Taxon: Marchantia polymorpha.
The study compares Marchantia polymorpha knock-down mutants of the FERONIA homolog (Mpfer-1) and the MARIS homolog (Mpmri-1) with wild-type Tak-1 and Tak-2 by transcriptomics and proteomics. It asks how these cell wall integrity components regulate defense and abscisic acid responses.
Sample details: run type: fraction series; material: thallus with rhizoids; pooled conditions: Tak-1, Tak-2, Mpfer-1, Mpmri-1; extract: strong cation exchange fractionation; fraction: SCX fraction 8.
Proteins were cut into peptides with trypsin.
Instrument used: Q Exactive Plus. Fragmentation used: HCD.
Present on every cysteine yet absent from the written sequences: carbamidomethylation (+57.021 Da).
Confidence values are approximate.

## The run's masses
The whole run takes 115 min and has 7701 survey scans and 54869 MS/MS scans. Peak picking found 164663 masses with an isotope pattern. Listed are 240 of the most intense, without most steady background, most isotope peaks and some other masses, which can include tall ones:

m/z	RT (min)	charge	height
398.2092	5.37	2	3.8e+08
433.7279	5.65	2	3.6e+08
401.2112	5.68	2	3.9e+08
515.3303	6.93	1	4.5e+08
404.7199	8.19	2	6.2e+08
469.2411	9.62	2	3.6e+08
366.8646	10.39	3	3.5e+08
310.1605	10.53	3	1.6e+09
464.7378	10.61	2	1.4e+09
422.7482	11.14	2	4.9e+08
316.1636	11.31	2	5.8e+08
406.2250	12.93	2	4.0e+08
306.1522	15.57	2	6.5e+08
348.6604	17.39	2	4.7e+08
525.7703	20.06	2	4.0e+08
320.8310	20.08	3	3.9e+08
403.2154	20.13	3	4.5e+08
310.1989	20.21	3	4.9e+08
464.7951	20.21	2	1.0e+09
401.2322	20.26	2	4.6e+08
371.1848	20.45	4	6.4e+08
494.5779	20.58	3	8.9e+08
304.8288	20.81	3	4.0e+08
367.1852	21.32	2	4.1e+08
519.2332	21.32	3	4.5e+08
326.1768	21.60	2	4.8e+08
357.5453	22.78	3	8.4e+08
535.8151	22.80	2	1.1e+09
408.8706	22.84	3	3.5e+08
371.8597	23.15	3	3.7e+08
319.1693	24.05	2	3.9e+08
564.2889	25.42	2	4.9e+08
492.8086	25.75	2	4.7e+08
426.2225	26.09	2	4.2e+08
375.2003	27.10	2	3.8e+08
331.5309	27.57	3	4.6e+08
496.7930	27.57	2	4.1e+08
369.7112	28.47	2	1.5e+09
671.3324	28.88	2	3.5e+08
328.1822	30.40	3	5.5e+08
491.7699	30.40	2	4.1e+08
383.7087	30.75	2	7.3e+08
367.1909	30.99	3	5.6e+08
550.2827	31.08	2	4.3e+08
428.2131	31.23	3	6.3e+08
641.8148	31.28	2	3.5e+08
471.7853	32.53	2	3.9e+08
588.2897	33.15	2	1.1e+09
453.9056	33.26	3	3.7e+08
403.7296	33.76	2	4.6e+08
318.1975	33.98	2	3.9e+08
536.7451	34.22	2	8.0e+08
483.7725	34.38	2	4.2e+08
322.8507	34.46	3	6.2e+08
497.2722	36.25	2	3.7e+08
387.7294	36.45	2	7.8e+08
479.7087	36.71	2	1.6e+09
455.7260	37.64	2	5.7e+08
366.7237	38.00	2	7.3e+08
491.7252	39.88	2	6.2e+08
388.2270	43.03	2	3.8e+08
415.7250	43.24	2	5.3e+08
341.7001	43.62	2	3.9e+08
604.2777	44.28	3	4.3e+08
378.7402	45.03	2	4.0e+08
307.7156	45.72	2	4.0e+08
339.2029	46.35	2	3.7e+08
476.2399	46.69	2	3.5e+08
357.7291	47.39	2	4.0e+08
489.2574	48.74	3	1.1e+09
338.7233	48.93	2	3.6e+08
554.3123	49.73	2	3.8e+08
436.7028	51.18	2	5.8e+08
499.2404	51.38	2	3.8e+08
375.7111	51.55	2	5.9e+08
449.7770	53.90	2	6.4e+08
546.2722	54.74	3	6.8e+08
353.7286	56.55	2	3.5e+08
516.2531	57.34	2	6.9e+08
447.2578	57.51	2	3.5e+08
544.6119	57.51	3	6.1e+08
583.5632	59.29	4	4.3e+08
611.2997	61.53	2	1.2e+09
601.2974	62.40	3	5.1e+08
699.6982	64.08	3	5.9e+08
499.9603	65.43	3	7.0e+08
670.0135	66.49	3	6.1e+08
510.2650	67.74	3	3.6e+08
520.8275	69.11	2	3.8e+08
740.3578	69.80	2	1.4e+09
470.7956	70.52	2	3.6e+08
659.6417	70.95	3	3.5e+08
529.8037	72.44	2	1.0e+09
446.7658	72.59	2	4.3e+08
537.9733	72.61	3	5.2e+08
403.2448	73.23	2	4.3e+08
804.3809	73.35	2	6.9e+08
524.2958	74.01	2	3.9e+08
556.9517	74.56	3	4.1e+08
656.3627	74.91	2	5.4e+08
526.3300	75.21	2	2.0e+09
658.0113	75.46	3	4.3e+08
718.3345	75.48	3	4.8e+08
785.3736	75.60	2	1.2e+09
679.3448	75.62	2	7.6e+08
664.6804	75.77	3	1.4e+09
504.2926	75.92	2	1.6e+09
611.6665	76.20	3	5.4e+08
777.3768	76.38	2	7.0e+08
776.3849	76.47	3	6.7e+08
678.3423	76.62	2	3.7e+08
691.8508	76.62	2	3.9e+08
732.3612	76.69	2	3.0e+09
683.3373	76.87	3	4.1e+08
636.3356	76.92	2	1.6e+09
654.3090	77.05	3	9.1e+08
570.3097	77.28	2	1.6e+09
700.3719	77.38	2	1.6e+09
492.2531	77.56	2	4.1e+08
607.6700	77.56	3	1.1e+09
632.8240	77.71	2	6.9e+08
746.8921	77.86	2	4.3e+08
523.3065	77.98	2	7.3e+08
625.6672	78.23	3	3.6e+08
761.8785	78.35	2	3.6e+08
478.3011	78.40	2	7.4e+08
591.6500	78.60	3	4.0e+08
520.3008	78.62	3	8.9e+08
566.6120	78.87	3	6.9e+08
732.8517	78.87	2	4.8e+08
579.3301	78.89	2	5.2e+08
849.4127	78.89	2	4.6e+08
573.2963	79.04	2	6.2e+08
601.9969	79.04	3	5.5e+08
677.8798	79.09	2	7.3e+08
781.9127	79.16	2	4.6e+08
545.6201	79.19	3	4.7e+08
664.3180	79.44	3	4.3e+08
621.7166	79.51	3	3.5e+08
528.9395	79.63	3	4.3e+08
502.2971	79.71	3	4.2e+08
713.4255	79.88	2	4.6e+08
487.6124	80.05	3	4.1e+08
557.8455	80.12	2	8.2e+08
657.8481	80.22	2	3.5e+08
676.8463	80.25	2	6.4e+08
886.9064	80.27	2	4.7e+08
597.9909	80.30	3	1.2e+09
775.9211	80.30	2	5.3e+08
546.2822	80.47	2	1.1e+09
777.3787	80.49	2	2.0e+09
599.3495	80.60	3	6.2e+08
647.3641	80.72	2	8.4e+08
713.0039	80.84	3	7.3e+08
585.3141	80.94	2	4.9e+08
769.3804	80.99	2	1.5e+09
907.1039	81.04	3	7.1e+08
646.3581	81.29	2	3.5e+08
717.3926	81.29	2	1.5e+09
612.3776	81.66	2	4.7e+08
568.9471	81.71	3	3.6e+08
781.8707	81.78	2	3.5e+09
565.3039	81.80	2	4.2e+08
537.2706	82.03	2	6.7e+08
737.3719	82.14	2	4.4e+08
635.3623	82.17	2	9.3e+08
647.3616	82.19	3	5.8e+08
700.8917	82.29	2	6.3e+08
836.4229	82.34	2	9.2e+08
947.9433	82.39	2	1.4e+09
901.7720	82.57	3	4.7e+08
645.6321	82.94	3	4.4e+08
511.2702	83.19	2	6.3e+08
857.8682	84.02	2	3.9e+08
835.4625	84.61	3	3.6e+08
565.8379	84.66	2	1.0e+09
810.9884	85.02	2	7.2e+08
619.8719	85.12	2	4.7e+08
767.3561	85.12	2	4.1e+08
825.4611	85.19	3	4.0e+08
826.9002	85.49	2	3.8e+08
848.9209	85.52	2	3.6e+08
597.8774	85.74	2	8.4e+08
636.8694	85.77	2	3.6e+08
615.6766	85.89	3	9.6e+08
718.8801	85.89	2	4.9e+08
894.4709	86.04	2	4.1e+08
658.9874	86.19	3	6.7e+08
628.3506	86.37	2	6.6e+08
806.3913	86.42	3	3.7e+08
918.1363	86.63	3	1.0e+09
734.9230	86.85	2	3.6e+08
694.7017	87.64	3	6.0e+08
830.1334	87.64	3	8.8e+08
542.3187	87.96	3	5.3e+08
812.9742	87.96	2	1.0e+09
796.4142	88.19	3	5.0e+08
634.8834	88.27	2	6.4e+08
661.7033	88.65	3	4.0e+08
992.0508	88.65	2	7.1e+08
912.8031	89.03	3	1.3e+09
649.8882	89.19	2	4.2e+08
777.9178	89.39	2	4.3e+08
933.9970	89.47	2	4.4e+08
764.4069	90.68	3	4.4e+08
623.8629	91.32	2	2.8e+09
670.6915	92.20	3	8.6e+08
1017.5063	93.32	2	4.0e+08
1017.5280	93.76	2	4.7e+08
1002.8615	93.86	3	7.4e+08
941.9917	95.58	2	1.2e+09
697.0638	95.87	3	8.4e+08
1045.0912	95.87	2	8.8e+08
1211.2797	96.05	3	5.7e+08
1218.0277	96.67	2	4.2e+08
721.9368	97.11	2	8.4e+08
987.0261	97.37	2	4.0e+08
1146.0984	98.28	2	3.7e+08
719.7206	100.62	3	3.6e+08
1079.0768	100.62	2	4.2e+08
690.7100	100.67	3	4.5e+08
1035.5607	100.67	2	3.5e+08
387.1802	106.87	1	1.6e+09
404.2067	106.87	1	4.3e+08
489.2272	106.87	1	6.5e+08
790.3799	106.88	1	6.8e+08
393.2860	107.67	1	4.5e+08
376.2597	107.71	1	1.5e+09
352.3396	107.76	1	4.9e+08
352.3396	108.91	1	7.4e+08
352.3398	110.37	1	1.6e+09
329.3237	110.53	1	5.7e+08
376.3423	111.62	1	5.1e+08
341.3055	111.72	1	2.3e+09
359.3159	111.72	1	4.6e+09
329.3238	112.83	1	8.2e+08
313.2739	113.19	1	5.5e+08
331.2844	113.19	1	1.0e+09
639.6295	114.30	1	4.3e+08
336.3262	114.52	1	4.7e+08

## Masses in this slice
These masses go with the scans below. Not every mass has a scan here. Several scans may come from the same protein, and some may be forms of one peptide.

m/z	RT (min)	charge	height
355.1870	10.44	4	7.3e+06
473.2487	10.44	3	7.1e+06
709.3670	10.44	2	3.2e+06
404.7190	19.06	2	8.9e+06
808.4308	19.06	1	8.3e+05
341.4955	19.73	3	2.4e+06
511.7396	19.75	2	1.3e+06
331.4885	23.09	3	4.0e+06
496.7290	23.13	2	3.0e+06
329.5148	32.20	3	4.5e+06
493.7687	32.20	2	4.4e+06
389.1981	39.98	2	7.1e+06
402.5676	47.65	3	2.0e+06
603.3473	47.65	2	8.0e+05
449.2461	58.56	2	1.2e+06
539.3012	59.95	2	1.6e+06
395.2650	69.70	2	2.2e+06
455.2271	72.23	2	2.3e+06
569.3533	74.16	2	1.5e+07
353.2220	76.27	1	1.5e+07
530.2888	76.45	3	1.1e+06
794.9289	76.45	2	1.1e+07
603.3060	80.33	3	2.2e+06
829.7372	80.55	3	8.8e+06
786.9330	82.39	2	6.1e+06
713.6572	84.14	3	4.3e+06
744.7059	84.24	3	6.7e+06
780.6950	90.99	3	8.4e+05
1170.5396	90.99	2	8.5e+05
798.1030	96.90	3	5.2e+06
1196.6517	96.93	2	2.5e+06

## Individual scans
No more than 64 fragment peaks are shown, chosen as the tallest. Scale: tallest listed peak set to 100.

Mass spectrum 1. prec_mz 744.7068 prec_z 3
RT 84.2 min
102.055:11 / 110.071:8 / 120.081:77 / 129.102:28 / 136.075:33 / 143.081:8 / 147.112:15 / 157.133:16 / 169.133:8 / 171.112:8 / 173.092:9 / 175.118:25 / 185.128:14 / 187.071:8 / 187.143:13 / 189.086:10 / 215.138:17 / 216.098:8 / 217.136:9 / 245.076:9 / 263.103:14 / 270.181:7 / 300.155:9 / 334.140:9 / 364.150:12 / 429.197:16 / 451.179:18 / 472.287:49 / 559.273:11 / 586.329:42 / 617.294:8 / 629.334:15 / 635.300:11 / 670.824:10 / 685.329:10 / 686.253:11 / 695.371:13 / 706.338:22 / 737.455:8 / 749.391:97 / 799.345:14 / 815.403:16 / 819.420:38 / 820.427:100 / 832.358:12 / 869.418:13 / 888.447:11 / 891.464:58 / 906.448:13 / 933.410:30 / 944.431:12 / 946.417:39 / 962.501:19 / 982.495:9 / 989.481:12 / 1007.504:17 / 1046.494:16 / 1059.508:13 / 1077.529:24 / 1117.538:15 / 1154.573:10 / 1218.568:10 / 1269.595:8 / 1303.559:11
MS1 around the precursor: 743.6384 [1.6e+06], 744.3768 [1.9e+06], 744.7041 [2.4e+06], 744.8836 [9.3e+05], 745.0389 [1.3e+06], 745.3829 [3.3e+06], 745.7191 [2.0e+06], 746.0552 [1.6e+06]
Leading candidate: no reliable match

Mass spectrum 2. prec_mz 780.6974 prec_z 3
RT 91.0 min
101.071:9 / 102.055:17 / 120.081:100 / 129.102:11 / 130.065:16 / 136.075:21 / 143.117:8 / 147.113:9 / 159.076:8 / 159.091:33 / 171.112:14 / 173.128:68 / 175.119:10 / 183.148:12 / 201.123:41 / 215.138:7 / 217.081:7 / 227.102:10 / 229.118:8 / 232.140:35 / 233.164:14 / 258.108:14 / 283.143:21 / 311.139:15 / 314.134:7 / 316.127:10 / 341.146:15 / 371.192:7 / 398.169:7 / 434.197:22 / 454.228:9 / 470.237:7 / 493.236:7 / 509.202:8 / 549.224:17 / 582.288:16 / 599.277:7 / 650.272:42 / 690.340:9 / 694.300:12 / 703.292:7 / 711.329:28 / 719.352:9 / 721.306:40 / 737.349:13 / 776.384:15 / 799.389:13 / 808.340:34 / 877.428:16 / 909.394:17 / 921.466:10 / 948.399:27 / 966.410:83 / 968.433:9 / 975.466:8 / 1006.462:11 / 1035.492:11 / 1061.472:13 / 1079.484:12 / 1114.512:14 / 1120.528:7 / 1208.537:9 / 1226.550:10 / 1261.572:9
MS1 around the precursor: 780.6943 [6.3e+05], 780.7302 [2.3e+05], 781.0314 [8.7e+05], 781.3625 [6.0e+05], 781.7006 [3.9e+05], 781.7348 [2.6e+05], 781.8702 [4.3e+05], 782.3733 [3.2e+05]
Leading candidate: SIEGANNLWEFIGTSATDSDGR (almost certain, 99%)
Peak assignments: 102.06 is imm E | 120.08 is imm F | 143.12 is internal-IG-CO | 159.08 is internal-GT | 159.09 is imm W | 171.11 is internal-IG | 173.13 is a(2) | 175.12 is y(1) | 201.12 is b(2) | 217.08 is internal-TD | 232.14 is y(2) | 258.11 is internal-EGA | 316.13 is internal-WE | 371.19 is internal-IEGA | 434.20 is y(4) | 549.22 is y(5) | 650.27 is y(6) | 703.29 is y(7)-H2O | 721.31 is y(7) | 799.39 is b(8) | 808.34 is y(8) | 909.39 is y(9) | 948.40 is y(10)-H2O | 966.41 is y(10) | 968.43 is b(9)-NH3 | 1061.47 is y(11)-H2O | 1079.48 is y(11) | 1114.51 is b(10) | 1208.54 is y(12)-H2O | 1226.55 is y(12) | 1261.57 is b(11)

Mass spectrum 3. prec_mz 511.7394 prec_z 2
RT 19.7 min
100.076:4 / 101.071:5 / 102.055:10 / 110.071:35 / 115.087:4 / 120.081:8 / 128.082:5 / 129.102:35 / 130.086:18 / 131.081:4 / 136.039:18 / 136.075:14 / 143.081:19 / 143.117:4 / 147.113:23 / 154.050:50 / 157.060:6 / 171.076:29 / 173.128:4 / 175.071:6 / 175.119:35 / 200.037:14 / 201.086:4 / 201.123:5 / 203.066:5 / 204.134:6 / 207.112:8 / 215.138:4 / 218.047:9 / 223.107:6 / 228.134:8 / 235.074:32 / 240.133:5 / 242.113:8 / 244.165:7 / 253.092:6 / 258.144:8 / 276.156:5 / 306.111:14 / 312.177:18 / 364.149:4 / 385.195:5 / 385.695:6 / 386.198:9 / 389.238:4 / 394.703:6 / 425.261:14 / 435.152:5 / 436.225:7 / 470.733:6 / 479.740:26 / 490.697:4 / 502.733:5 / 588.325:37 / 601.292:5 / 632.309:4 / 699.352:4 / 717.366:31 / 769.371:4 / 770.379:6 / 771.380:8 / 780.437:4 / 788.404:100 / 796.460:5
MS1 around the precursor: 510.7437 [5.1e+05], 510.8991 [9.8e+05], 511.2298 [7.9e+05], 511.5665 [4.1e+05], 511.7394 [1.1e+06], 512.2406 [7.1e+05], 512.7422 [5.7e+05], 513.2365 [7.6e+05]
Leading candidate: SM[Oxidation]AEYIHR (almost certain, 99%)
Peak assignments: 102.06 is imm E | 110.07 is imm H | 136.08 is imm Y | 171.08 is b(2)-CH4SO | 175.12 is y(1) | 201.09 is internal-AE | 235.07 is b(2) | 242.11 is b(3)-CH4SO | 306.11 is b(3) | 312.18 is y(2) | 364.15 is internal-AEY | 394.70 is y(6)^2+ | 425.26 is y(3) | 435.15 is b(4) | 479.74 is parent-CH4SO^2+ | 502.73 is parent-H2O^2+ | 588.33 is y(4) | 699.35 is y(5)-H2O | 717.37 is y(5) | 771.38 is y(6)-NH3 | 788.40 is y(6)

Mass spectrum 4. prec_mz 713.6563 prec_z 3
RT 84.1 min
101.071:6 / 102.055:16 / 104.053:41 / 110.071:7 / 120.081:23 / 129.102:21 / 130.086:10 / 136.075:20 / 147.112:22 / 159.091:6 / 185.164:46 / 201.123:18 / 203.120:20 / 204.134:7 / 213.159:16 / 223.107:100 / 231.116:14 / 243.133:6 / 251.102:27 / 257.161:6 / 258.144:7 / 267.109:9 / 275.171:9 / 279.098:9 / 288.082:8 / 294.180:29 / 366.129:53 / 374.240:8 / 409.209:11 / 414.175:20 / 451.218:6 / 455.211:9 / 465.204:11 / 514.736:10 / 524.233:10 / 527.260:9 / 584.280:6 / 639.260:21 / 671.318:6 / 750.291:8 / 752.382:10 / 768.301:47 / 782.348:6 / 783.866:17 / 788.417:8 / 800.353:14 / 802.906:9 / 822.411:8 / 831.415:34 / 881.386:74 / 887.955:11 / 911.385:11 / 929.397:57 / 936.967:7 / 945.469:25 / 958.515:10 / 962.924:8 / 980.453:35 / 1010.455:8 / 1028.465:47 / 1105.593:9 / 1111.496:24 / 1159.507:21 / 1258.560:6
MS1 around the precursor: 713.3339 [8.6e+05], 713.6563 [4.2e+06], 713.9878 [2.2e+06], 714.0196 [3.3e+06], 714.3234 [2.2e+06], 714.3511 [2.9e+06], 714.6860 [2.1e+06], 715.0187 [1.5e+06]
Leading candidate: EHFIGSEEVMVLEDDDFK (almost certain, 99%)
Peak assignments: 102.06 is a(1) | 104.05 is imm M | 110.07 is imm H | 120.08 is imm F | 129.10 is y(1)-H2O | 130.09 is y(1)-NH3 | 147.11 is y(1) | 185.16 is internal-VL-CO | 203.12 is internal-VM-CO | 213.16 is internal-VL | 231.12 is internal-VM | 243.13 is internal-LE | 258.14 is internal-IGS | 267.11 is b(2) | 294.18 is y(2) | 409.21 is y(3) | 414.18 is b(3) | 465.20 is b(8)^2+ | 514.74 is b(9)^2+ | 524.23 is y(4) | 527.26 is b(4) | 584.28 is b(5) | 639.26 is y(5) | 671.32 is b(6) | 750.29 is y(6)-H2O | 768.30 is y(6) | 782.35 is b(7)-H2O | 800.35 is b(7) | 881.39 is y(7) | 911.39 is b(8)-H2O | 929.40 is b(8) | 980.45 is y(8) | 1010.46 is b(9)-H2O | 1028.47 is b(9) | 1111.50 is y(9) | 1159.51 is b(10) | 1258.56 is b(11)

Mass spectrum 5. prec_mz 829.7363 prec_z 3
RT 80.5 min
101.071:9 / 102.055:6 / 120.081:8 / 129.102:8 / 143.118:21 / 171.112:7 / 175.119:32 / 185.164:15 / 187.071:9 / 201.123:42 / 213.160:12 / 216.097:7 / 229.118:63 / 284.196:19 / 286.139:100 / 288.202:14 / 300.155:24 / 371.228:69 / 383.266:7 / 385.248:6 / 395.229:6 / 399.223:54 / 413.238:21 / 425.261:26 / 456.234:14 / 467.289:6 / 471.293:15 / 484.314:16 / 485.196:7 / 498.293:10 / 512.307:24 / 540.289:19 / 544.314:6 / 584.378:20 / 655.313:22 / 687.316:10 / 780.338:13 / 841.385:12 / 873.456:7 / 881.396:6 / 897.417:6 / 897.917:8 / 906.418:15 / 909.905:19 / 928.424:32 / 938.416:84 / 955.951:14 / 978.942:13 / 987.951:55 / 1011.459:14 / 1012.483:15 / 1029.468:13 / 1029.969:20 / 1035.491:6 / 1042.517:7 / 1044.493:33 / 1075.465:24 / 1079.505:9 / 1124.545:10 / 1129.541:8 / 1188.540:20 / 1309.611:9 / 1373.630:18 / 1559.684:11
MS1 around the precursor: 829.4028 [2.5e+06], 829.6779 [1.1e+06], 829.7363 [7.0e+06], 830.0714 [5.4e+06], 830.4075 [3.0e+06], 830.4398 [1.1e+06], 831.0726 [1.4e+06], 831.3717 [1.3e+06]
Leading candidate: VEGIIVGGTTGEGQLM[Oxidation]SWDDHIR as its M+1 isotope (almost certain, 99%)
Peak assignments: 101.07 is imm Q | 102.06 is imm E | 143.12 is internal-GI-CO | 171.11 is internal-GI | 175.12 is y(1) | 185.16 is internal-IV-CO | 187.07 is internal-EG | 201.12 is a(2) | 213.16 is internal-IV | 216.10 is internal-GGT | 229.12 is b(2) | 284.20 is internal-GII | 286.14 is b(3) | 288.20 is y(2) | 300.16 is internal-EGI | 371.23 is a(4) | 383.27 is internal-GIIV | 399.22 is b(4) | 413.24 is internal-EGII | 425.26 is y(3) | 484.31 is a(5) | 512.31 is b(5) | 540.29 is y(4) | 655.31 is y(5) | 687.32 is y(11)^2+ | 881.40 is y(15)^2+ | 906.42 is y(17)-CH4SO^2+ | 909.91 is y(16)^2+ | 928.42 is y(7) | 938.42 is y(17)^2+ | 955.95 is y(18)-CH4SO^2+ | 978.94 is y(18)-H2O^2+ | 987.95 is y(18)^2+ | 1011.46 is y(8)-CH4SO | 1035.49 is y(19)-H2O^2+ | 1044.49 is y(19)^2+ | 1075.47 is y(8) | 1124.55 is y(9)-CH4SO | 1129.54 is y(21)^2+ | 1188.54 is y(9) | 1373.63 is y(11) | 1559.68 is y(13)

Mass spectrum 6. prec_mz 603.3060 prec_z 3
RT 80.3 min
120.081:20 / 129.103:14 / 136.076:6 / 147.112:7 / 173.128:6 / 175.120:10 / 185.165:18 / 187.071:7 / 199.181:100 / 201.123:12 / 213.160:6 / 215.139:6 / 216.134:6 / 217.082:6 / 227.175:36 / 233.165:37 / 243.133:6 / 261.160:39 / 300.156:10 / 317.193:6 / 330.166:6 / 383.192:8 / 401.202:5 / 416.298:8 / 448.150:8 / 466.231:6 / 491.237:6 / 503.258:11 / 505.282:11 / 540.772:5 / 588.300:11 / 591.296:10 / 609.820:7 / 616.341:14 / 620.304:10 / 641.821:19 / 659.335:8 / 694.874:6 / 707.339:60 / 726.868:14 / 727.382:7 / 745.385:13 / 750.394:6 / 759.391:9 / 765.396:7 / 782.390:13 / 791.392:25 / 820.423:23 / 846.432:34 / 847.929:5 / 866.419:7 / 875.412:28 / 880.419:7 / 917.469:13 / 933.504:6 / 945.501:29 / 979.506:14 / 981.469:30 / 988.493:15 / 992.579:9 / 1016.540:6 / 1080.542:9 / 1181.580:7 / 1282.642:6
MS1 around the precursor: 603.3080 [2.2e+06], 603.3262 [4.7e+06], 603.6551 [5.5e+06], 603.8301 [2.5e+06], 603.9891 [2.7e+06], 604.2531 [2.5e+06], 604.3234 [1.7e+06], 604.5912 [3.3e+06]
Leading candidate: SKESGVATDLLSDMNIK (almost certain, 99%)
Peak assignments: 129.10 is y(1)-H2O | 147.11 is y(1) | 216.13 is b(2) | 330.17 is internal-TDL | 401.20 is internal-ATDL | 448.15 is internal-SDMN | 505.28 is y(4) | 588.30 is b(6) | 620.30 is y(5) | 659.34 is b(7) | 707.34 is y(6) | 820.42 is y(7) | 875.41 is b(9) | 933.50 is y(8) | 988.49 is b(10)

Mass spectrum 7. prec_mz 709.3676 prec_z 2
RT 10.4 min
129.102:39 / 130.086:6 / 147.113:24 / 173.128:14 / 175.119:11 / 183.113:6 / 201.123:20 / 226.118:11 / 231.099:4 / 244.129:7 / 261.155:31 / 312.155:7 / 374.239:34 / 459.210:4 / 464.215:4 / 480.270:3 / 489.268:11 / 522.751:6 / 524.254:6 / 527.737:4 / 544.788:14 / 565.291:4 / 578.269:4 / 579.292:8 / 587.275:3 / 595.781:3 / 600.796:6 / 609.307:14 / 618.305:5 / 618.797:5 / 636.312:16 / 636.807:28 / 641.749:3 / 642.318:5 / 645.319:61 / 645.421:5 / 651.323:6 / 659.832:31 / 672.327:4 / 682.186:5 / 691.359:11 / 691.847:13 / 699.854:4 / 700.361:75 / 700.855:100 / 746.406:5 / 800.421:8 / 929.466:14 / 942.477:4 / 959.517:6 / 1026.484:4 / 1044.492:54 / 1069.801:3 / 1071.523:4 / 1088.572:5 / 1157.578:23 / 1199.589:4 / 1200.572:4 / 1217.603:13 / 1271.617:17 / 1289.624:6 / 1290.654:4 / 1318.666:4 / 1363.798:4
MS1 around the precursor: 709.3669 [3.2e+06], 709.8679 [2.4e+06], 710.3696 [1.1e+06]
Leading candidate: VTEEGRKEDLNK (almost certain, 99%)
Peak assignments: 129.10 is y(1)-H2O | 130.09 is y(1)-NH3 | 147.11 is y(1) | 173.13 is a(2) | 183.11 is b(2)-H2O | 201.12 is b(2) | 231.10 is internal-TE | 244.13 is y(2)-NH3 | 261.16 is y(2) | 312.16 is b(3)-H2O | 374.24 is y(3) | 459.21 is b(4) | 480.27 is y(8)^2+ | 489.27 is y(4) | 522.75 is b(9)^2+ | 544.79 is y(9)^2+ | 579.29 is b(10)^2+ | 600.80 is y(10)-NH3^2+ | 609.31 is y(10)^2+ | 618.31 is y(5) | 636.31 is b(11)^2+ | 651.32 is y(11)-NH3^2+ | 659.83 is y(11)^2+ | 672.33 is b(6) | 700.36 is parent-H2O^2+ | 700.86 is parent-NH3^2+ | 746.41 is y(6) | 800.42 is b(7) | 929.47 is b(8) | 959.52 is y(8) | 1026.48 is b(9)-H2O | 1044.49 is b(9) | 1088.57 is y(9) | 1157.58 is b(10) | 1199.59 is y(10)-H2O | 1200.57 is y(10)-NH3 | 1217.60 is y(10) | 1271.62 is b(11) | 1318.67 is y(11)

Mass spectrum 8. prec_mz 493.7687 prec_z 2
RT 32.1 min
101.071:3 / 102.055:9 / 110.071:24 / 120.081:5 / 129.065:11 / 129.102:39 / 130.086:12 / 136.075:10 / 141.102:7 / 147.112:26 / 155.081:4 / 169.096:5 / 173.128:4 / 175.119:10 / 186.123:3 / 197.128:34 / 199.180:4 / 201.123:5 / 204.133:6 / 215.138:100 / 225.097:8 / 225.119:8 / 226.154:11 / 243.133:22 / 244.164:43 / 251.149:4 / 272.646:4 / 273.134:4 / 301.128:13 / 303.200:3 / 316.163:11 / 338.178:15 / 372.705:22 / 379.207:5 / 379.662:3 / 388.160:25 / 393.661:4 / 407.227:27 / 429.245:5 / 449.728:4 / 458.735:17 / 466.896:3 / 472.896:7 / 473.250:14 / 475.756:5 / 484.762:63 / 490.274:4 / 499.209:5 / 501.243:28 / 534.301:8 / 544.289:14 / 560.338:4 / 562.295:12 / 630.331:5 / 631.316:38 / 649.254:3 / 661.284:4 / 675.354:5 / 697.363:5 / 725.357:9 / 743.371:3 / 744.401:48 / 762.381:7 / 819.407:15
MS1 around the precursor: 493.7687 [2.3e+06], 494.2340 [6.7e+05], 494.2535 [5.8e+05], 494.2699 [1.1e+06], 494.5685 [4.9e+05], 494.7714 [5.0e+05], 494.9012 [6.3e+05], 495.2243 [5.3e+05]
Leading candidate: EILSHYPK (almost certain, 99%)
Peak assignments: 102.06 is a(1) | 110.07 is imm H | 129.10 is y(1)-H2O | 130.09 is y(1)-NH3 | 136.08 is imm Y | 147.11 is y(1) | 173.13 is internal-LS-CO | 201.12 is internal-LS | 215.14 is a(2) | 225.10 is internal-SH | 226.15 is y(2)-H2O | 243.13 is b(2) | 244.16 is y(2) | 272.65 is y(4)^2+ | 273.13 is internal-HY-CO | 301.13 is internal-HY | 316.16 is y(5)^2+ | 338.18 is internal-LSH | 372.71 is y(6)^2+ | 388.16 is internal-SHY | 407.23 is y(3) | 429.25 is y(7)^2+ | 484.76 is parent-H2O^2+ | 501.24 is internal-LSHY | 544.29 is y(4) | 562.30 is b(5)-H2O | 631.32 is y(5) | 725.36 is b(6)-H2O | 743.37 is b(6) | 744.40 is y(6)

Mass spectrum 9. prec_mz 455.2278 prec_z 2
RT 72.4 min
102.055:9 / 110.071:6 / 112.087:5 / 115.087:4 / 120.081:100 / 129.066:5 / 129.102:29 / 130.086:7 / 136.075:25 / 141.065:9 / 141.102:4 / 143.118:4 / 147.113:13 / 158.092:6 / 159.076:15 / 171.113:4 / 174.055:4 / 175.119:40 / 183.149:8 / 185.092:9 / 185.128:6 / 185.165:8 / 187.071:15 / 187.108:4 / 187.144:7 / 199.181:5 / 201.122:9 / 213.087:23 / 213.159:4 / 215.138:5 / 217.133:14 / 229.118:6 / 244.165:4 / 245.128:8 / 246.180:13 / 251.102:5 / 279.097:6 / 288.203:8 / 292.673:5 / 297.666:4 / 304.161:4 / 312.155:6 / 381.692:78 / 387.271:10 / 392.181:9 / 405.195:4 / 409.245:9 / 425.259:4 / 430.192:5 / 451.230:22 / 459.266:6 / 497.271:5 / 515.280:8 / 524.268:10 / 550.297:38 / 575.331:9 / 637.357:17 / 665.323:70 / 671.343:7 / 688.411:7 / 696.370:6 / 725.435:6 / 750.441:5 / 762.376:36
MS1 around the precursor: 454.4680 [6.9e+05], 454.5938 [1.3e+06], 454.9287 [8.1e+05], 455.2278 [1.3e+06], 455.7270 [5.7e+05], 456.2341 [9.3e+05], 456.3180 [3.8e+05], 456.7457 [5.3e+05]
Leading candidate: FPDVFER (almost certain, 99%)
Peak assignments: 102.06 is imm E | 112.09 is imm R-NH3 | 120.08 is imm F | 158.09 is y(1)-NH3 | 175.12 is y(1) | 185.09 is internal-PD-CO | 213.09 is internal-PD | 217.13 is a(2) | 245.13 is b(2) | 304.16 is y(2) | 312.16 is internal-PDV | 381.69 is y(6)^2+ | 451.23 is y(3) | 550.30 is y(4) | 665.32 is y(5) | 762.38 is y(6)
Probable co-eluting peptide: LKDASPLLDYVK, 3+, precursor 454.59. Ions: 147.11 is y(1) | 246.18 is y(2) | 409.25 is y(3) | 515.28 is b(5) | 524.27 is y(4) | 637.36 is y(5) | 750.44 is y(6)

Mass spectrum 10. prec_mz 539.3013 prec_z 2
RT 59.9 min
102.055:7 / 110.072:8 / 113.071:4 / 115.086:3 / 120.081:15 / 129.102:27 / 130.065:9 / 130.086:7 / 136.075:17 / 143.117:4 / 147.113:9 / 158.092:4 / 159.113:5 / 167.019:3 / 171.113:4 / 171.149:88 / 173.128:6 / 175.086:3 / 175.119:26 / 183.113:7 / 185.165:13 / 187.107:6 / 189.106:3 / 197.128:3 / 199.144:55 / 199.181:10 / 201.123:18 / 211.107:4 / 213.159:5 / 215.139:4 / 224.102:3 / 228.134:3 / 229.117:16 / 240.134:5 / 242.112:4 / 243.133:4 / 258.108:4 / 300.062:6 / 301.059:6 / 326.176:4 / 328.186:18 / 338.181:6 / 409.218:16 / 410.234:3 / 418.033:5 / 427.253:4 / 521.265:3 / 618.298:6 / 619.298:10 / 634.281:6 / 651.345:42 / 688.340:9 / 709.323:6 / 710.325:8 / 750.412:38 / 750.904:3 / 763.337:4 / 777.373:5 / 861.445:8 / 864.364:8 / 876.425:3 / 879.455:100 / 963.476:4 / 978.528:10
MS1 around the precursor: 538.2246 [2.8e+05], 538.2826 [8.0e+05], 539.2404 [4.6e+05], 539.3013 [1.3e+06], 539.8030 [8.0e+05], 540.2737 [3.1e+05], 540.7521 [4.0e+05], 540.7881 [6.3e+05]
Leading candidate: VVEVIEAYR (almost certain, 99%)
Peak assignments: 102.06 is imm E | 136.08 is imm Y | 158.09 is y(1)-NH3 | 171.15 is a(2) | 175.12 is y(1) | 185.17 is internal-VI-CO | 199.14 is b(2) | 201.12 is internal-VE-CO | 211.11 is internal-VE-H2O | 213.16 is internal-VI | 215.14 is internal-IE-CO | 229.12 is internal-VE | 243.13 is internal-IE | 326.18 is y(5)^2+ | 328.19 is b(3) | 338.18 is y(2) | 409.22 is y(3) | 427.25 is b(4) | 651.35 is y(5) | 750.41 is y(6) | 861.45 is y(7)-H2O | 879.46 is y(7) | 978.53 is y(8)

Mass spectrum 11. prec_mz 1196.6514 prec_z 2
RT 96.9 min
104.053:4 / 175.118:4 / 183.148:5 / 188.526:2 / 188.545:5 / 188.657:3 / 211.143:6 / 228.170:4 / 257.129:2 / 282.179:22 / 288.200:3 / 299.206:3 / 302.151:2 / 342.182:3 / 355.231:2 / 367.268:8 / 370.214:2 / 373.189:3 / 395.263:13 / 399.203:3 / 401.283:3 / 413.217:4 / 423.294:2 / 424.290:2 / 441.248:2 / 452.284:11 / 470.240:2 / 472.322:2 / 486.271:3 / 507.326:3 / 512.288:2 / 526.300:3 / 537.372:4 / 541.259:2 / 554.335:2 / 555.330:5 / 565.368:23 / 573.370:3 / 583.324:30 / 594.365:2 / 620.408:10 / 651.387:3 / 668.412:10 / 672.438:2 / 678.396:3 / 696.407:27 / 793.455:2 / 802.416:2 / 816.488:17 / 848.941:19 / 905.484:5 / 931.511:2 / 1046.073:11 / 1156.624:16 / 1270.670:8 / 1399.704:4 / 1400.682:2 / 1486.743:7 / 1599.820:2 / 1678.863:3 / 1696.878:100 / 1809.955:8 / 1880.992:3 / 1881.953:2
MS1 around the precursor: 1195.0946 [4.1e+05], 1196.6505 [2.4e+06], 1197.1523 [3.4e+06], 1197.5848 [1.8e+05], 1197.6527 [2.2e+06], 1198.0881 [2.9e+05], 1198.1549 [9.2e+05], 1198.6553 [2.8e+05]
Leading candidate: GLMPLAIPLSENPQDGSVTALLR (almost certain, 99%)
Peak assignments: 104.05 is imm M | 175.12 is y(1) | 183.15 is internal-PL-CO | 211.14 is internal-PL | 282.18 is internal-PLA | 288.20 is y(2) | 302.15 is b(3) | 342.18 is internal-LMP | 395.26 is internal-PLAI | 399.20 is b(4) | 401.28 is y(3) | 413.22 is internal-MPLA | 472.32 is y(4) | 512.29 is b(5) | 541.26 is internal-PLSEN | 555.33 is a(6) | 573.37 is y(5) | 583.32 is b(6) | 668.41 is a(7) | 672.44 is y(6) | 678.40 is b(7)-H2O | 696.41 is b(7) | 793.46 is b(8) | 816.49 is y(8) | 848.94 is y(16)^2+ | 905.48 is y(17)^2+ | 931.51 is y(9) | 1046.07 is y(20)^2+ | 1156.62 is y(11) | 1270.67 is y(12) | 1399.70 is y(13) | 1486.74 is y(14) | 1599.82 is y(15) | 1678.86 is y(16)-H2O | 1696.88 is y(16) | 1809.96 is y(17) | 1880.99 is y(18)

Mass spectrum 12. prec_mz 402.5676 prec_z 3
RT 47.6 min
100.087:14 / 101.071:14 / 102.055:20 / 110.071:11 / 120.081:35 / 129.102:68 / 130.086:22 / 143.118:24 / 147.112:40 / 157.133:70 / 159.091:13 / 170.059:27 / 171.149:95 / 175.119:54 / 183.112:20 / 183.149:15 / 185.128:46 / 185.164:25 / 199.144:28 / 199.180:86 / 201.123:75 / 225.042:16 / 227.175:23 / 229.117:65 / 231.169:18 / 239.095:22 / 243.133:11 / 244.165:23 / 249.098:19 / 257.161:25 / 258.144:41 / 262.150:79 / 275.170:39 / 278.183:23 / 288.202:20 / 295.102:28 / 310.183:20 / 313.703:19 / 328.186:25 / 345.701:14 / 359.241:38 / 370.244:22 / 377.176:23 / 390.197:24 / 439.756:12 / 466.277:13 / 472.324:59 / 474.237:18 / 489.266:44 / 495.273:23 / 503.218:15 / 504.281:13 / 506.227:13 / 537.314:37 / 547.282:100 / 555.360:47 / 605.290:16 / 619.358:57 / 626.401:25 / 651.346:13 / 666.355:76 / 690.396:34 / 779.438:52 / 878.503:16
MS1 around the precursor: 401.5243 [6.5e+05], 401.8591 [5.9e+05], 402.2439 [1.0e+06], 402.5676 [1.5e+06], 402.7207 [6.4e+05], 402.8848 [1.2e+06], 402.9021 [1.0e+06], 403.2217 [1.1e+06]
Against scan 10, this peptide measures about 128.09 Da heavier. Shared peaks include scan 10's b(2) and b(3). Shifted by that mass: that scan's y(2) to 466.28 (y(3) here), y(3) to 537.31 (y(4) here), y(5) to 779.44 (y(6) here), y(6) to 878.50 (y(7) here).
Leading candidate: VVEVIEAYRK (almost certain, 99%)
Peak assignments: 102.06 is imm E | 129.10 is y(1)-H2O | 130.09 is y(1)-NH3 | 147.11 is y(1) | 171.15 is a(2) | 199.14 is b(2) | 328.19 is b(3) | 439.76 is y(7)^2+ | 466.28 is y(3) | 495.27 is y(8)-H2O^2+ | 504.28 is y(8)^2+ | 537.31 is y(4) | 666.36 is y(5) | 779.44 is y(6) | 878.50 is y(7)

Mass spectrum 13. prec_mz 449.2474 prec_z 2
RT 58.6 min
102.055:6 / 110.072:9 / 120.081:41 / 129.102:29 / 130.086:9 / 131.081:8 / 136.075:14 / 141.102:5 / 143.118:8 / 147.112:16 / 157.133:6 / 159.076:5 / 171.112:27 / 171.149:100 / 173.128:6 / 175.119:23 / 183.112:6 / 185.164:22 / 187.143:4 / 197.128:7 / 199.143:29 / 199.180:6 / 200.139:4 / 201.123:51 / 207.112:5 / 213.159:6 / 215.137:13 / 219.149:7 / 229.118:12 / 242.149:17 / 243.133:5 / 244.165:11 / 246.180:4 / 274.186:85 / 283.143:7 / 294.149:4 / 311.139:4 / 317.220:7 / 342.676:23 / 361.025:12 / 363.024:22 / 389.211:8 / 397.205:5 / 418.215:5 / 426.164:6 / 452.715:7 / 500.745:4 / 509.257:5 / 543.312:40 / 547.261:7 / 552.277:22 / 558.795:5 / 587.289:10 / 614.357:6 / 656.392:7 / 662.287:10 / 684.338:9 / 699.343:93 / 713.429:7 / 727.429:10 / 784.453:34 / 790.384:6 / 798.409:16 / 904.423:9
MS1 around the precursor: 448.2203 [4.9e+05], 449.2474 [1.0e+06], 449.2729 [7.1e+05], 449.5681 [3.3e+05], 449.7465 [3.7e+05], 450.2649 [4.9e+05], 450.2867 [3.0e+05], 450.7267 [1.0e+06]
Leading candidate: VVFYDVR (almost certain, 99%)
Peak assignments: 120.08 is imm F | 136.08 is imm Y | 171.15 is a(2) | 175.12 is y(1) | 199.14 is b(2) | 274.19 is y(2) | 283.14 is internal-FY-CO | 311.14 is internal-FY | 389.21 is y(3) | 426.16 is internal-FYD | 552.28 is y(4) | 699.34 is y(5) | 798.41 is y(6)

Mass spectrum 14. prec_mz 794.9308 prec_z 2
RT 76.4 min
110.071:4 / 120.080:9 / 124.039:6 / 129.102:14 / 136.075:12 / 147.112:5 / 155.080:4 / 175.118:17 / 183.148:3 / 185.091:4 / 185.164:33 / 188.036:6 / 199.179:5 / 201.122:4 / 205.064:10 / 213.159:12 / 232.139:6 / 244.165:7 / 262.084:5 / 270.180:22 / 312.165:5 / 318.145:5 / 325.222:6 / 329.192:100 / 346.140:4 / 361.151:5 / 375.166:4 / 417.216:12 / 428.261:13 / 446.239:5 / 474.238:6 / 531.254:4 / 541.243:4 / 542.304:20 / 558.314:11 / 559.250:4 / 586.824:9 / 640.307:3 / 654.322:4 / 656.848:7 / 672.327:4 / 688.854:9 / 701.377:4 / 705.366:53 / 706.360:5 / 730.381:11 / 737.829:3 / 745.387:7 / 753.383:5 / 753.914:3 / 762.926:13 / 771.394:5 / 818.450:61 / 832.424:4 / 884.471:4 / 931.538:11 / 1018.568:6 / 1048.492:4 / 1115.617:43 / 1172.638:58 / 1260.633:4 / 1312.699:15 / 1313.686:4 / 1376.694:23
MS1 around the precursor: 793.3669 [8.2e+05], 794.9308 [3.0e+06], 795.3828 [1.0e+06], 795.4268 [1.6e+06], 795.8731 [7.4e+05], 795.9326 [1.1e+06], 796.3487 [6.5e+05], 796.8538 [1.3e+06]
Leading candidate: VIGM[Oxidation]GPSIIYNVPGR (almost certain, 99%)
Peak assignments: 136.08 is imm Y | 155.08 is internal-GP | 175.12 is y(1) | 185.09 is internal-PS | 185.16 is a(2) | 201.12 is internal-SI | 205.06 is internal-GM[Oxidation] | 213.16 is b(2) | 232.14 is y(2) | 262.08 is internal-GM[Oxidation]G | 270.18 is b(3) | 312.17 is y(3)-NH3 | 318.15 is internal-IGM[Oxidation] | 329.19 is y(3) | 375.17 is internal-IGM[Oxidation]G | 417.22 is b(4) | 428.26 is y(4) | 446.24 is a(5) | 474.24 is b(5) | 542.30 is y(5) | 558.31 is y(10)^2+ | 586.82 is y(11)^2+ | 640.31 is b(7)-H2O | 656.85 is y(13)-CH4SO^2+ | 688.85 is y(13)^2+ | 705.37 is y(6) | 745.39 is y(14)^2+ | 762.93 is parent-CH4SO^2+ | 818.45 is y(7) | 931.54 is y(8) | 1018.57 is y(9) | 1115.62 is y(10) | 1172.64 is y(11) | 1312.70 is y(13)-CH4SO | 1376.69 is y(13)

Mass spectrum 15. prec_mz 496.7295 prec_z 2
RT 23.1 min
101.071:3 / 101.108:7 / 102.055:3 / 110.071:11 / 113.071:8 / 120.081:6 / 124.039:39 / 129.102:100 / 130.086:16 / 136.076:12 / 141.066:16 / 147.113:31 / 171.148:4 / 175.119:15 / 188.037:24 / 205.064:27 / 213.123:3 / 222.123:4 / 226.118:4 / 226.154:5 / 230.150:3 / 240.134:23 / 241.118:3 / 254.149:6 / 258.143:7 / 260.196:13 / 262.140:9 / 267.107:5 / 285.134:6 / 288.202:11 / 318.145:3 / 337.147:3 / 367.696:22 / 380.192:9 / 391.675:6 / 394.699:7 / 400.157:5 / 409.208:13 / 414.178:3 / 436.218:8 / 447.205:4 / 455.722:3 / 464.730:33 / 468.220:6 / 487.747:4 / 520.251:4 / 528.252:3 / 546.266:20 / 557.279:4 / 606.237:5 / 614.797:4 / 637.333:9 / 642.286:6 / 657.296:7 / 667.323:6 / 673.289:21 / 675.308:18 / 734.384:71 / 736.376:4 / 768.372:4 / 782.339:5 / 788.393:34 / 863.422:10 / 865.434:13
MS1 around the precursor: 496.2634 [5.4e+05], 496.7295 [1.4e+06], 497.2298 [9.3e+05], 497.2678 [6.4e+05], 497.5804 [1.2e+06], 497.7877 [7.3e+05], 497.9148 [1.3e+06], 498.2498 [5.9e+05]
Leading candidate: GM[Oxidation]LEHFDK (almost certain, 99%)
Peak assignments: 101.11 is imm K | 102.06 is imm E | 110.07 is imm H | 120.08 is imm F | 129.10 is y(1)-H2O | 130.09 is y(1)-NH3 | 141.07 is b(2)-CH4SO | 147.11 is y(1) | 205.06 is b(2) | 254.15 is b(3)-CH4SO | 262.14 is y(2) | 318.15 is b(3) | 380.19 is internal-LEH | 394.70 is y(6)^2+ | 409.21 is y(3) | 414.18 is internal-EHF | 436.22 is y(7)-CH4SO^2+ | 464.73 is parent-CH4SO^2+ | 468.22 is y(7)^2+ | 520.25 is b(5)-CH4SO | 528.25 is y(4)-H2O | 546.27 is y(4) | 657.30 is y(5)-H2O | 667.32 is b(6)-CH4SO | 675.31 is y(5) | 788.39 is y(6)

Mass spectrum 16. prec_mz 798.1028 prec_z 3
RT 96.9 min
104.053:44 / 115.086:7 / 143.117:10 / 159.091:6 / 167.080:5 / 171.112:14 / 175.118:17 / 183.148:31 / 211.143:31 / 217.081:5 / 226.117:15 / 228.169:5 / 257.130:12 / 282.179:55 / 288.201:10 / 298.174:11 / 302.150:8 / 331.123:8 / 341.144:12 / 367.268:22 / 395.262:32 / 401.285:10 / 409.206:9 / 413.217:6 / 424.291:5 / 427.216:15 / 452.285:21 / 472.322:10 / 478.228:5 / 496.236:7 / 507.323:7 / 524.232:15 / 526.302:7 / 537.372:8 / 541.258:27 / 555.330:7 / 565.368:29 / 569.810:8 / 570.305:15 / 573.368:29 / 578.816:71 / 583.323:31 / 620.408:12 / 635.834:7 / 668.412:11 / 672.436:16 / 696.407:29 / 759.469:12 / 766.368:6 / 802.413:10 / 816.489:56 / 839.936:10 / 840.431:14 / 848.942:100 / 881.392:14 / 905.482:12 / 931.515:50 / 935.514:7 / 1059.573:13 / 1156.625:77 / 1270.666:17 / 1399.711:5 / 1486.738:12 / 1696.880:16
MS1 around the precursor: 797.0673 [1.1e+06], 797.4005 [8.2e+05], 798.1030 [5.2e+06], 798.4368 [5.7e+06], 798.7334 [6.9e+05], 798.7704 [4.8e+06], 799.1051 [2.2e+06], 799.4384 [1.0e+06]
Same neutral mass as scan 11, at another charge and at about the same time. Recurring here: scan 11's y(9), y(11), y(12), y(13), y(14), y(16), y(16)^2+ and y(17)^2+.
Leading candidate: GLMPLAIPLSENPQDGSVTALLR (almost certain, 99%)
Peak assignments: 104.05 is imm M | 143.12 is a(2) | 171.11 is b(2) | 175.12 is y(1) | 183.15 is internal-PL-CO | 211.14 is internal-PL | 217.08 is internal-SE | 226.12 is internal-PQ | 282.18 is internal-PLA | 288.20 is y(2) | 298.17 is internal-PLS | 302.15 is b(3) | 331.12 is internal-SEN | 341.14 is internal-ENP | 395.26 is internal-PLAI | 401.29 is y(3) | 413.22 is internal-MPLA | 427.22 is internal-PLSE | 472.32 is y(4) | 541.26 is internal-PLSEN | 555.33 is a(6) | 569.81 is y(11)-H2O^2+ | 570.31 is y(11)-NH3^2+ | 573.37 is y(5) | 578.82 is y(11)^2+ | 583.32 is b(6) | 635.83 is y(12)^2+ | 668.41 is a(7) | 672.44 is y(6) | 696.41 is b(7) | 759.47 is y(7) | 816.49 is y(8) | 839.94 is y(16)-H2O^2+ | 840.43 is y(16)-NH3^2+ | 848.94 is y(16)^2+ | 905.48 is y(17)^2+ | 931.52 is y(9) | 1059.57 is y(10) | 1156.63 is y(11) | 1270.67 is y(12) | 1399.71 is y(13) | 1486.74 is y(14) | 1696.88 is y(16)

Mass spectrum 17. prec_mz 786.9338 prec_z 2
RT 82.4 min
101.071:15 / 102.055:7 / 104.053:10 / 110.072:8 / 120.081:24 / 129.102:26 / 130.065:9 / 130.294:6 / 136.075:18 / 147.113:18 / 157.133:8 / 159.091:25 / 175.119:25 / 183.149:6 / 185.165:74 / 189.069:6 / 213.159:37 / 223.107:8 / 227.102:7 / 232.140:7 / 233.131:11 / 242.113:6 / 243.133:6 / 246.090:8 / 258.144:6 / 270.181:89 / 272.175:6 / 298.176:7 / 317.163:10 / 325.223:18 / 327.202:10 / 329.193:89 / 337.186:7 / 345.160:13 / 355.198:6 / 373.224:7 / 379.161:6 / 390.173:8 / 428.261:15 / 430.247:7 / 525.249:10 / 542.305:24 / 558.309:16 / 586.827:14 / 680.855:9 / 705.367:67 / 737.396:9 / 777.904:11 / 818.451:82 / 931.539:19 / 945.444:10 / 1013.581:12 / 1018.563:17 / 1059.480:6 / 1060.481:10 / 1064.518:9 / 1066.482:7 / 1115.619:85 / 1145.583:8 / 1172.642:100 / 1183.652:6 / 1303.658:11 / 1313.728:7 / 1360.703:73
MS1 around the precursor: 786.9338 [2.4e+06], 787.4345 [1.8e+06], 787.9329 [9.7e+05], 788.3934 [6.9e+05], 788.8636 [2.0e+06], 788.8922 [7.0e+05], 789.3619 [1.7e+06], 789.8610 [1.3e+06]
Against scan 14, this peptide measures about 15.99 Da lighter. Recurring here: that scan's y(6), y(7), y(8), y(9), y(10), y(10)^2+, y(11) and y(11)^2+. Moved by the same mass, divided by the ion's charge: that scan's y(13) to 1360.70, y(13)^2+ to 680.86, y(14)^2+ to 737.40.
Leading candidate: VIGMGPSIIYNVPGR (almost certain, 99%)
Peak assignments: 104.05 is imm M | 136.08 is imm Y | 175.12 is y(1) | 185.17 is a(2) | 189.07 is internal-GM | 213.16 is b(2) | 232.14 is y(2) | 242.11 is internal-GPS | 246.09 is internal-GMG | 270.18 is b(3) | 298.18 is internal-PSI | 329.19 is y(3) | 355.20 is internal-GPSI | 428.26 is y(4) | 542.31 is y(5) | 558.31 is y(10)^2+ | 586.83 is y(11)^2+ | 680.86 is y(13)^2+ | 705.37 is y(6) | 737.40 is y(14)^2+ | 818.45 is y(7) | 931.54 is y(8) | 1018.56 is y(9) | 1115.62 is y(10) | 1172.64 is y(11) | 1360.70 is y(13)

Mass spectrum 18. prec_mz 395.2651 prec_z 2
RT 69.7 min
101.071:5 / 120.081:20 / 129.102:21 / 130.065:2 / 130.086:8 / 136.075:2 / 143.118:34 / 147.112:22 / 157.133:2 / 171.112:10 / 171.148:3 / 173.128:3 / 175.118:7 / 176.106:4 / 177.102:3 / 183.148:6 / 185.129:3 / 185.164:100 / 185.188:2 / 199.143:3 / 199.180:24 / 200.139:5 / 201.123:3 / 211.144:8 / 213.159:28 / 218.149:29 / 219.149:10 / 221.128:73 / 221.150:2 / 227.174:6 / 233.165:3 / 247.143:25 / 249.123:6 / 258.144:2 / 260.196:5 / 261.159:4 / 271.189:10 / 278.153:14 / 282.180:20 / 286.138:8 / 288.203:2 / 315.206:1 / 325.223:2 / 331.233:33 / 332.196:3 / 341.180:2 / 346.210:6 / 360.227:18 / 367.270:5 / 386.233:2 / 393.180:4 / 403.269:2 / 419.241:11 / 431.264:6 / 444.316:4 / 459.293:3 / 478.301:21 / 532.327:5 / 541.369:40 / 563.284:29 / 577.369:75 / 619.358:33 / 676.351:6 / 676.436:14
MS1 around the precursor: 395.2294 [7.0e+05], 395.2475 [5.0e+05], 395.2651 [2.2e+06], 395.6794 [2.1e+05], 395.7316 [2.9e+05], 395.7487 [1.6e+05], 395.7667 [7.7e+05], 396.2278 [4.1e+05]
Leading candidate: LVVFLAK (almost certain, 99%)
Peak assignments: 120.08 is imm F | 129.10 is y(1)-H2O | 130.09 is y(1)-NH3 | 147.11 is y(1) | 157.13 is internal-LA-CO | 171.15 is internal-VV-CO | 185.13 is internal-LA | 185.16 is a(2) | 199.14 is internal-VV | 200.14 is y(2)-H2O | 201.12 is y(2)-NH3 | 213.16 is b(2) | 218.15 is y(2) | 219.15 is internal-VF-CO | 233.17 is internal-FL-CO | 247.14 is internal-VF | 261.16 is internal-FL | 331.23 is y(3) | 332.20 is internal-FLA | 346.21 is internal-VVF | 360.23 is internal-VFL | 431.26 is internal-VFLA | 459.29 is b(4) | 478.30 is y(4) | 577.37 is y(5) | 676.44 is y(6)

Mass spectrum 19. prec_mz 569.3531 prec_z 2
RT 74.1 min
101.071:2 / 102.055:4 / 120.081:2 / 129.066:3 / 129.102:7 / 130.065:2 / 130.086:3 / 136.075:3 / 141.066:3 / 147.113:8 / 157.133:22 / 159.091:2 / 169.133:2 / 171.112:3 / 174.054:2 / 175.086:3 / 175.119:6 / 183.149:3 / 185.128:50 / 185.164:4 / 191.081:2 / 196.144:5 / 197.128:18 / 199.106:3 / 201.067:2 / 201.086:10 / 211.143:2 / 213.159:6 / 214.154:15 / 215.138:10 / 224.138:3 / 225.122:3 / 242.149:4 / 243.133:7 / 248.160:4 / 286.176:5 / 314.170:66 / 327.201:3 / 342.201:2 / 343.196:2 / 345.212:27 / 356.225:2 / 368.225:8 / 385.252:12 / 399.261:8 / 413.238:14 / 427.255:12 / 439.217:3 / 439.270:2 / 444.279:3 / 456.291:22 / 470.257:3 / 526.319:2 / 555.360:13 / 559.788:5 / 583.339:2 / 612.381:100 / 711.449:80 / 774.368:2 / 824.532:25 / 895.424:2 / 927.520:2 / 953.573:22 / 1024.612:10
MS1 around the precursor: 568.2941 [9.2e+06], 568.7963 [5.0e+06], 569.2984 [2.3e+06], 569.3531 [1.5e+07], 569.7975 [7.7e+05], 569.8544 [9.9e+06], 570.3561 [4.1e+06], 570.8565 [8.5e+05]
Leading candidate: IAEIVGVAPIR (almost certain, 99%)
Peak assignments: 102.06 is imm E | 157.13 is a(2) | 171.11 is internal-VA | 175.12 is y(1) | 183.15 is internal-PI-CO | 185.13 is b(2) | 185.16 is internal-IV-CO | 201.09 is internal-AE | 211.14 is internal-PI | 213.16 is internal-IV | 215.14 is internal-EI-CO | 225.12 is internal-EI-H2O | 243.13 is internal-EI | 286.18 is a(3) | 314.17 is b(3) | 327.20 is internal-VGVA | 342.20 is internal-EIV | 356.23 is y(7)^2+ | 368.23 is y(3)-NH3 | 385.25 is y(3) | 399.26 is a(4) | 413.24 is internal-AEIV | 427.26 is b(4) | 456.29 is y(4) | 526.32 is b(5) | 555.36 is y(5) | 583.34 is b(6) | 612.38 is y(6) | 711.45 is y(7) | 824.53 is y(8) | 953.57 is y(9) | 1024.61 is y(10)

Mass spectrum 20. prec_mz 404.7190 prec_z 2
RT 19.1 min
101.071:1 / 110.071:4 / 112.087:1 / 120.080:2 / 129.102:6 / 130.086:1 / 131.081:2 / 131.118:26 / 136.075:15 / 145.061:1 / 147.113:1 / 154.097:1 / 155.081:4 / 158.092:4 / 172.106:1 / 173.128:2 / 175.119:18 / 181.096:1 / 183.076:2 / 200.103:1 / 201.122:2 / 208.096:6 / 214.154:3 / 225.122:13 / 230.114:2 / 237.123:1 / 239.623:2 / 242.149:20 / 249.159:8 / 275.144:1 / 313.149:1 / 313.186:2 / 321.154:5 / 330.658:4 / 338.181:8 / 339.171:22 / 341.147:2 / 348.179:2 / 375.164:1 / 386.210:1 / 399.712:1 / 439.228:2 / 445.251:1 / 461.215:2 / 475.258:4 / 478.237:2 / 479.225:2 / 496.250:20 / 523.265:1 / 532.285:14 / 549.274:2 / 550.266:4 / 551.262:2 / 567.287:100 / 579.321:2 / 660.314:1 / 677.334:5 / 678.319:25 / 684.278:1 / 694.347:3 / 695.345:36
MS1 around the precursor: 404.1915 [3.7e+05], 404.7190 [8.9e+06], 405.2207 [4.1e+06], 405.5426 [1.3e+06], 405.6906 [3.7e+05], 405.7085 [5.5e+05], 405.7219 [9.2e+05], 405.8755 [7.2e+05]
Leading candidate: IQAGTYR (almost certain, 99%)
Peak assignments: 101.07 is imm Q | 112.09 is imm R-NH3 | 136.08 is imm Y | 158.09 is y(1)-NH3 | 172.11 is internal-QA-CO | 175.12 is y(1) | 200.10 is internal-QA | 214.15 is a(2) | 225.12 is b(2)-NH3 | 230.11 is internal-AGT | 239.62 is y(4)-H2O^2+ | 242.15 is b(2) | 275.14 is y(5)-H2O^2+ | 313.19 is b(3) | 321.15 is y(2)-NH3 | 338.18 is y(2) | 339.17 is y(6)-H2O^2+ | 348.18 is y(6)^2+ | 439.23 is y(3) | 478.24 is y(4)-H2O | 479.23 is y(4)-NH3 | 496.25 is y(4) | 549.27 is y(5)-H2O | 550.27 is y(5)-NH3 | 567.29 is y(5) | 677.33 is y(6)-H2O | 678.32 is y(6)-NH3 | 695.35 is y(6)

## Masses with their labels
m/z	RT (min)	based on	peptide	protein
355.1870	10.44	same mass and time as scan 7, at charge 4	VTEEGRKEDLNK	Uncharacterized protein (A0A176VV21)
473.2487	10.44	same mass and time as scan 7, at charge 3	VTEEGRKEDLNK	Uncharacterized protein (A0A176VV21)
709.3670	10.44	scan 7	VTEEGRKEDLNK	Uncharacterized protein (A0A176VV21)
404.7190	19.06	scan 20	IQAGTYR	Hydroxyisourate hydrolase (A0AAF6BCE5)
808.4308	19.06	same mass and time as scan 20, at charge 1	IQAGTYR	Hydroxyisourate hydrolase (A0AAF6BCE5)
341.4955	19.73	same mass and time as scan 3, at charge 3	SM[Oxidation]AEYIHR	Uncharacterized protein (A0A176VV21)
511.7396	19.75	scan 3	SM[Oxidation]AEYIHR	Uncharacterized protein (A0A176VV21)
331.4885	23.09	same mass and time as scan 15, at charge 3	GM[Oxidation]LEHFDK	4-hydroxy-tetrahydrodipicolinate synthase (A0A176VZT2)
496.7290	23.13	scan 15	GM[Oxidation]LEHFDK	4-hydroxy-tetrahydrodipicolinate synthase (A0A176VZT2)
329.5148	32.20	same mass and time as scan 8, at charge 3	EILSHYPK	Uncharacterized protein (A0AAF6AJW5)
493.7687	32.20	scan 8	EILSHYPK	Uncharacterized protein (A0AAF6AJW5)
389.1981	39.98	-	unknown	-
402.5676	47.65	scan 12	VVEVIEAYRK	Uncharacterized protein (A0AAF6AJW5)
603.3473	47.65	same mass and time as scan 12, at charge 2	VVEVIEAYRK	Uncharacterized protein (A0AAF6AJW5)
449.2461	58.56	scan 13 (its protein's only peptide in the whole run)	VVFYDVR	Uncharacterized protein (A0A176W785) (rests on one peptide)
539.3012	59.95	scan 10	VVEVIEAYR	Uncharacterized protein (A0AAF6AJW5)
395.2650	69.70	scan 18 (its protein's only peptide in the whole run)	LVVFLAK	Uncharacterized protein (A0A176W025) (rests on one peptide)
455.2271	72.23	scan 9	FPDVFER	Uncharacterized protein (A0A176VV21)
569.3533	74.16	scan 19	IAEIVGVAPIR	Uncharacterized protein (A0AAF6AJW5)
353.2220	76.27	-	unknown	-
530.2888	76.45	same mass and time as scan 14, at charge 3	VIGM[Oxidation]GPSIIYNVPGR	4-hydroxy-tetrahydrodipicolinate synthase (A0A176VZT2)
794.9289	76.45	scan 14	VIGM[Oxidation]GPSIIYNVPGR	4-hydroxy-tetrahydrodipicolinate synthase (A0A176VZT2)
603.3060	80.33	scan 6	SKESGVATDLLSDMNIK	Hydroxyisourate hydrolase (A0AAF6BCE5)
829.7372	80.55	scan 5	VEGIIVGGTTGEGQLM[Oxidation]SWDDHIR as its M+1 isotope	4-hydroxy-tetrahydrodipicolinate synthase (A0A176VZT2)
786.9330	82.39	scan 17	VIGMGPSIIYNVPGR	4-hydroxy-tetrahydrodipicolinate synthase (A0A176VZT2)
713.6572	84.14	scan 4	EHFIGSEEVMVLEDDDFK	4-hydroxy-tetrahydrodipicolinate synthase (A0A176VZT2)
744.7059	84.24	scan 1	unknown	-
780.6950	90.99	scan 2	SIEGANNLWEFIGTSATDSDGR	Hydroxyisourate hydrolase (A0AAF6BCE5)
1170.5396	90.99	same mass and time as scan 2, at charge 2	SIEGANNLWEFIGTSATDSDGR	Hydroxyisourate hydrolase (A0AAF6BCE5)
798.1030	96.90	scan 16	GLMPLAIPLSENPQDGSVTALLR	Uncharacterized protein (A0A176VV21)
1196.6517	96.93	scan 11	GLMPLAIPLSENPQDGSVTALLR	Uncharacterized protein (A0A176VV21)

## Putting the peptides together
- Scans 2, 6 and 20: 3 peptides of Hydroxyisourate hydrolase (Mp_4g21780, A0AAF6BCE5). These scans cover residues 170-186, 222-243 and 254-260 of its 321 residues.
- Scans 3, 7, 9, 11 and 16: 4 peptides of Uncharacterized protein (AXG93_1964s1020, A0A176VV21). These scans cover residues 72-94, 120-127, 179-185 and 275-286 of its 359 residues.
- Scans 4, 5, 14, 15 and 17: 4 peptides of 4-hydroxy-tetrahydrodipicolinate synthase (AXG93_3040s1170, A0A176VZT2). These scans cover residues 131-153, 209-231 and 375-392 of its 397 residues.
- Scans 8, 10, 12 and 19: 4 peptides of Uncharacterized protein (Mp_1g00250, A0AAF6AJW5). These scans cover residues 76-83, 113-123 and 223-232 of its 272 residues.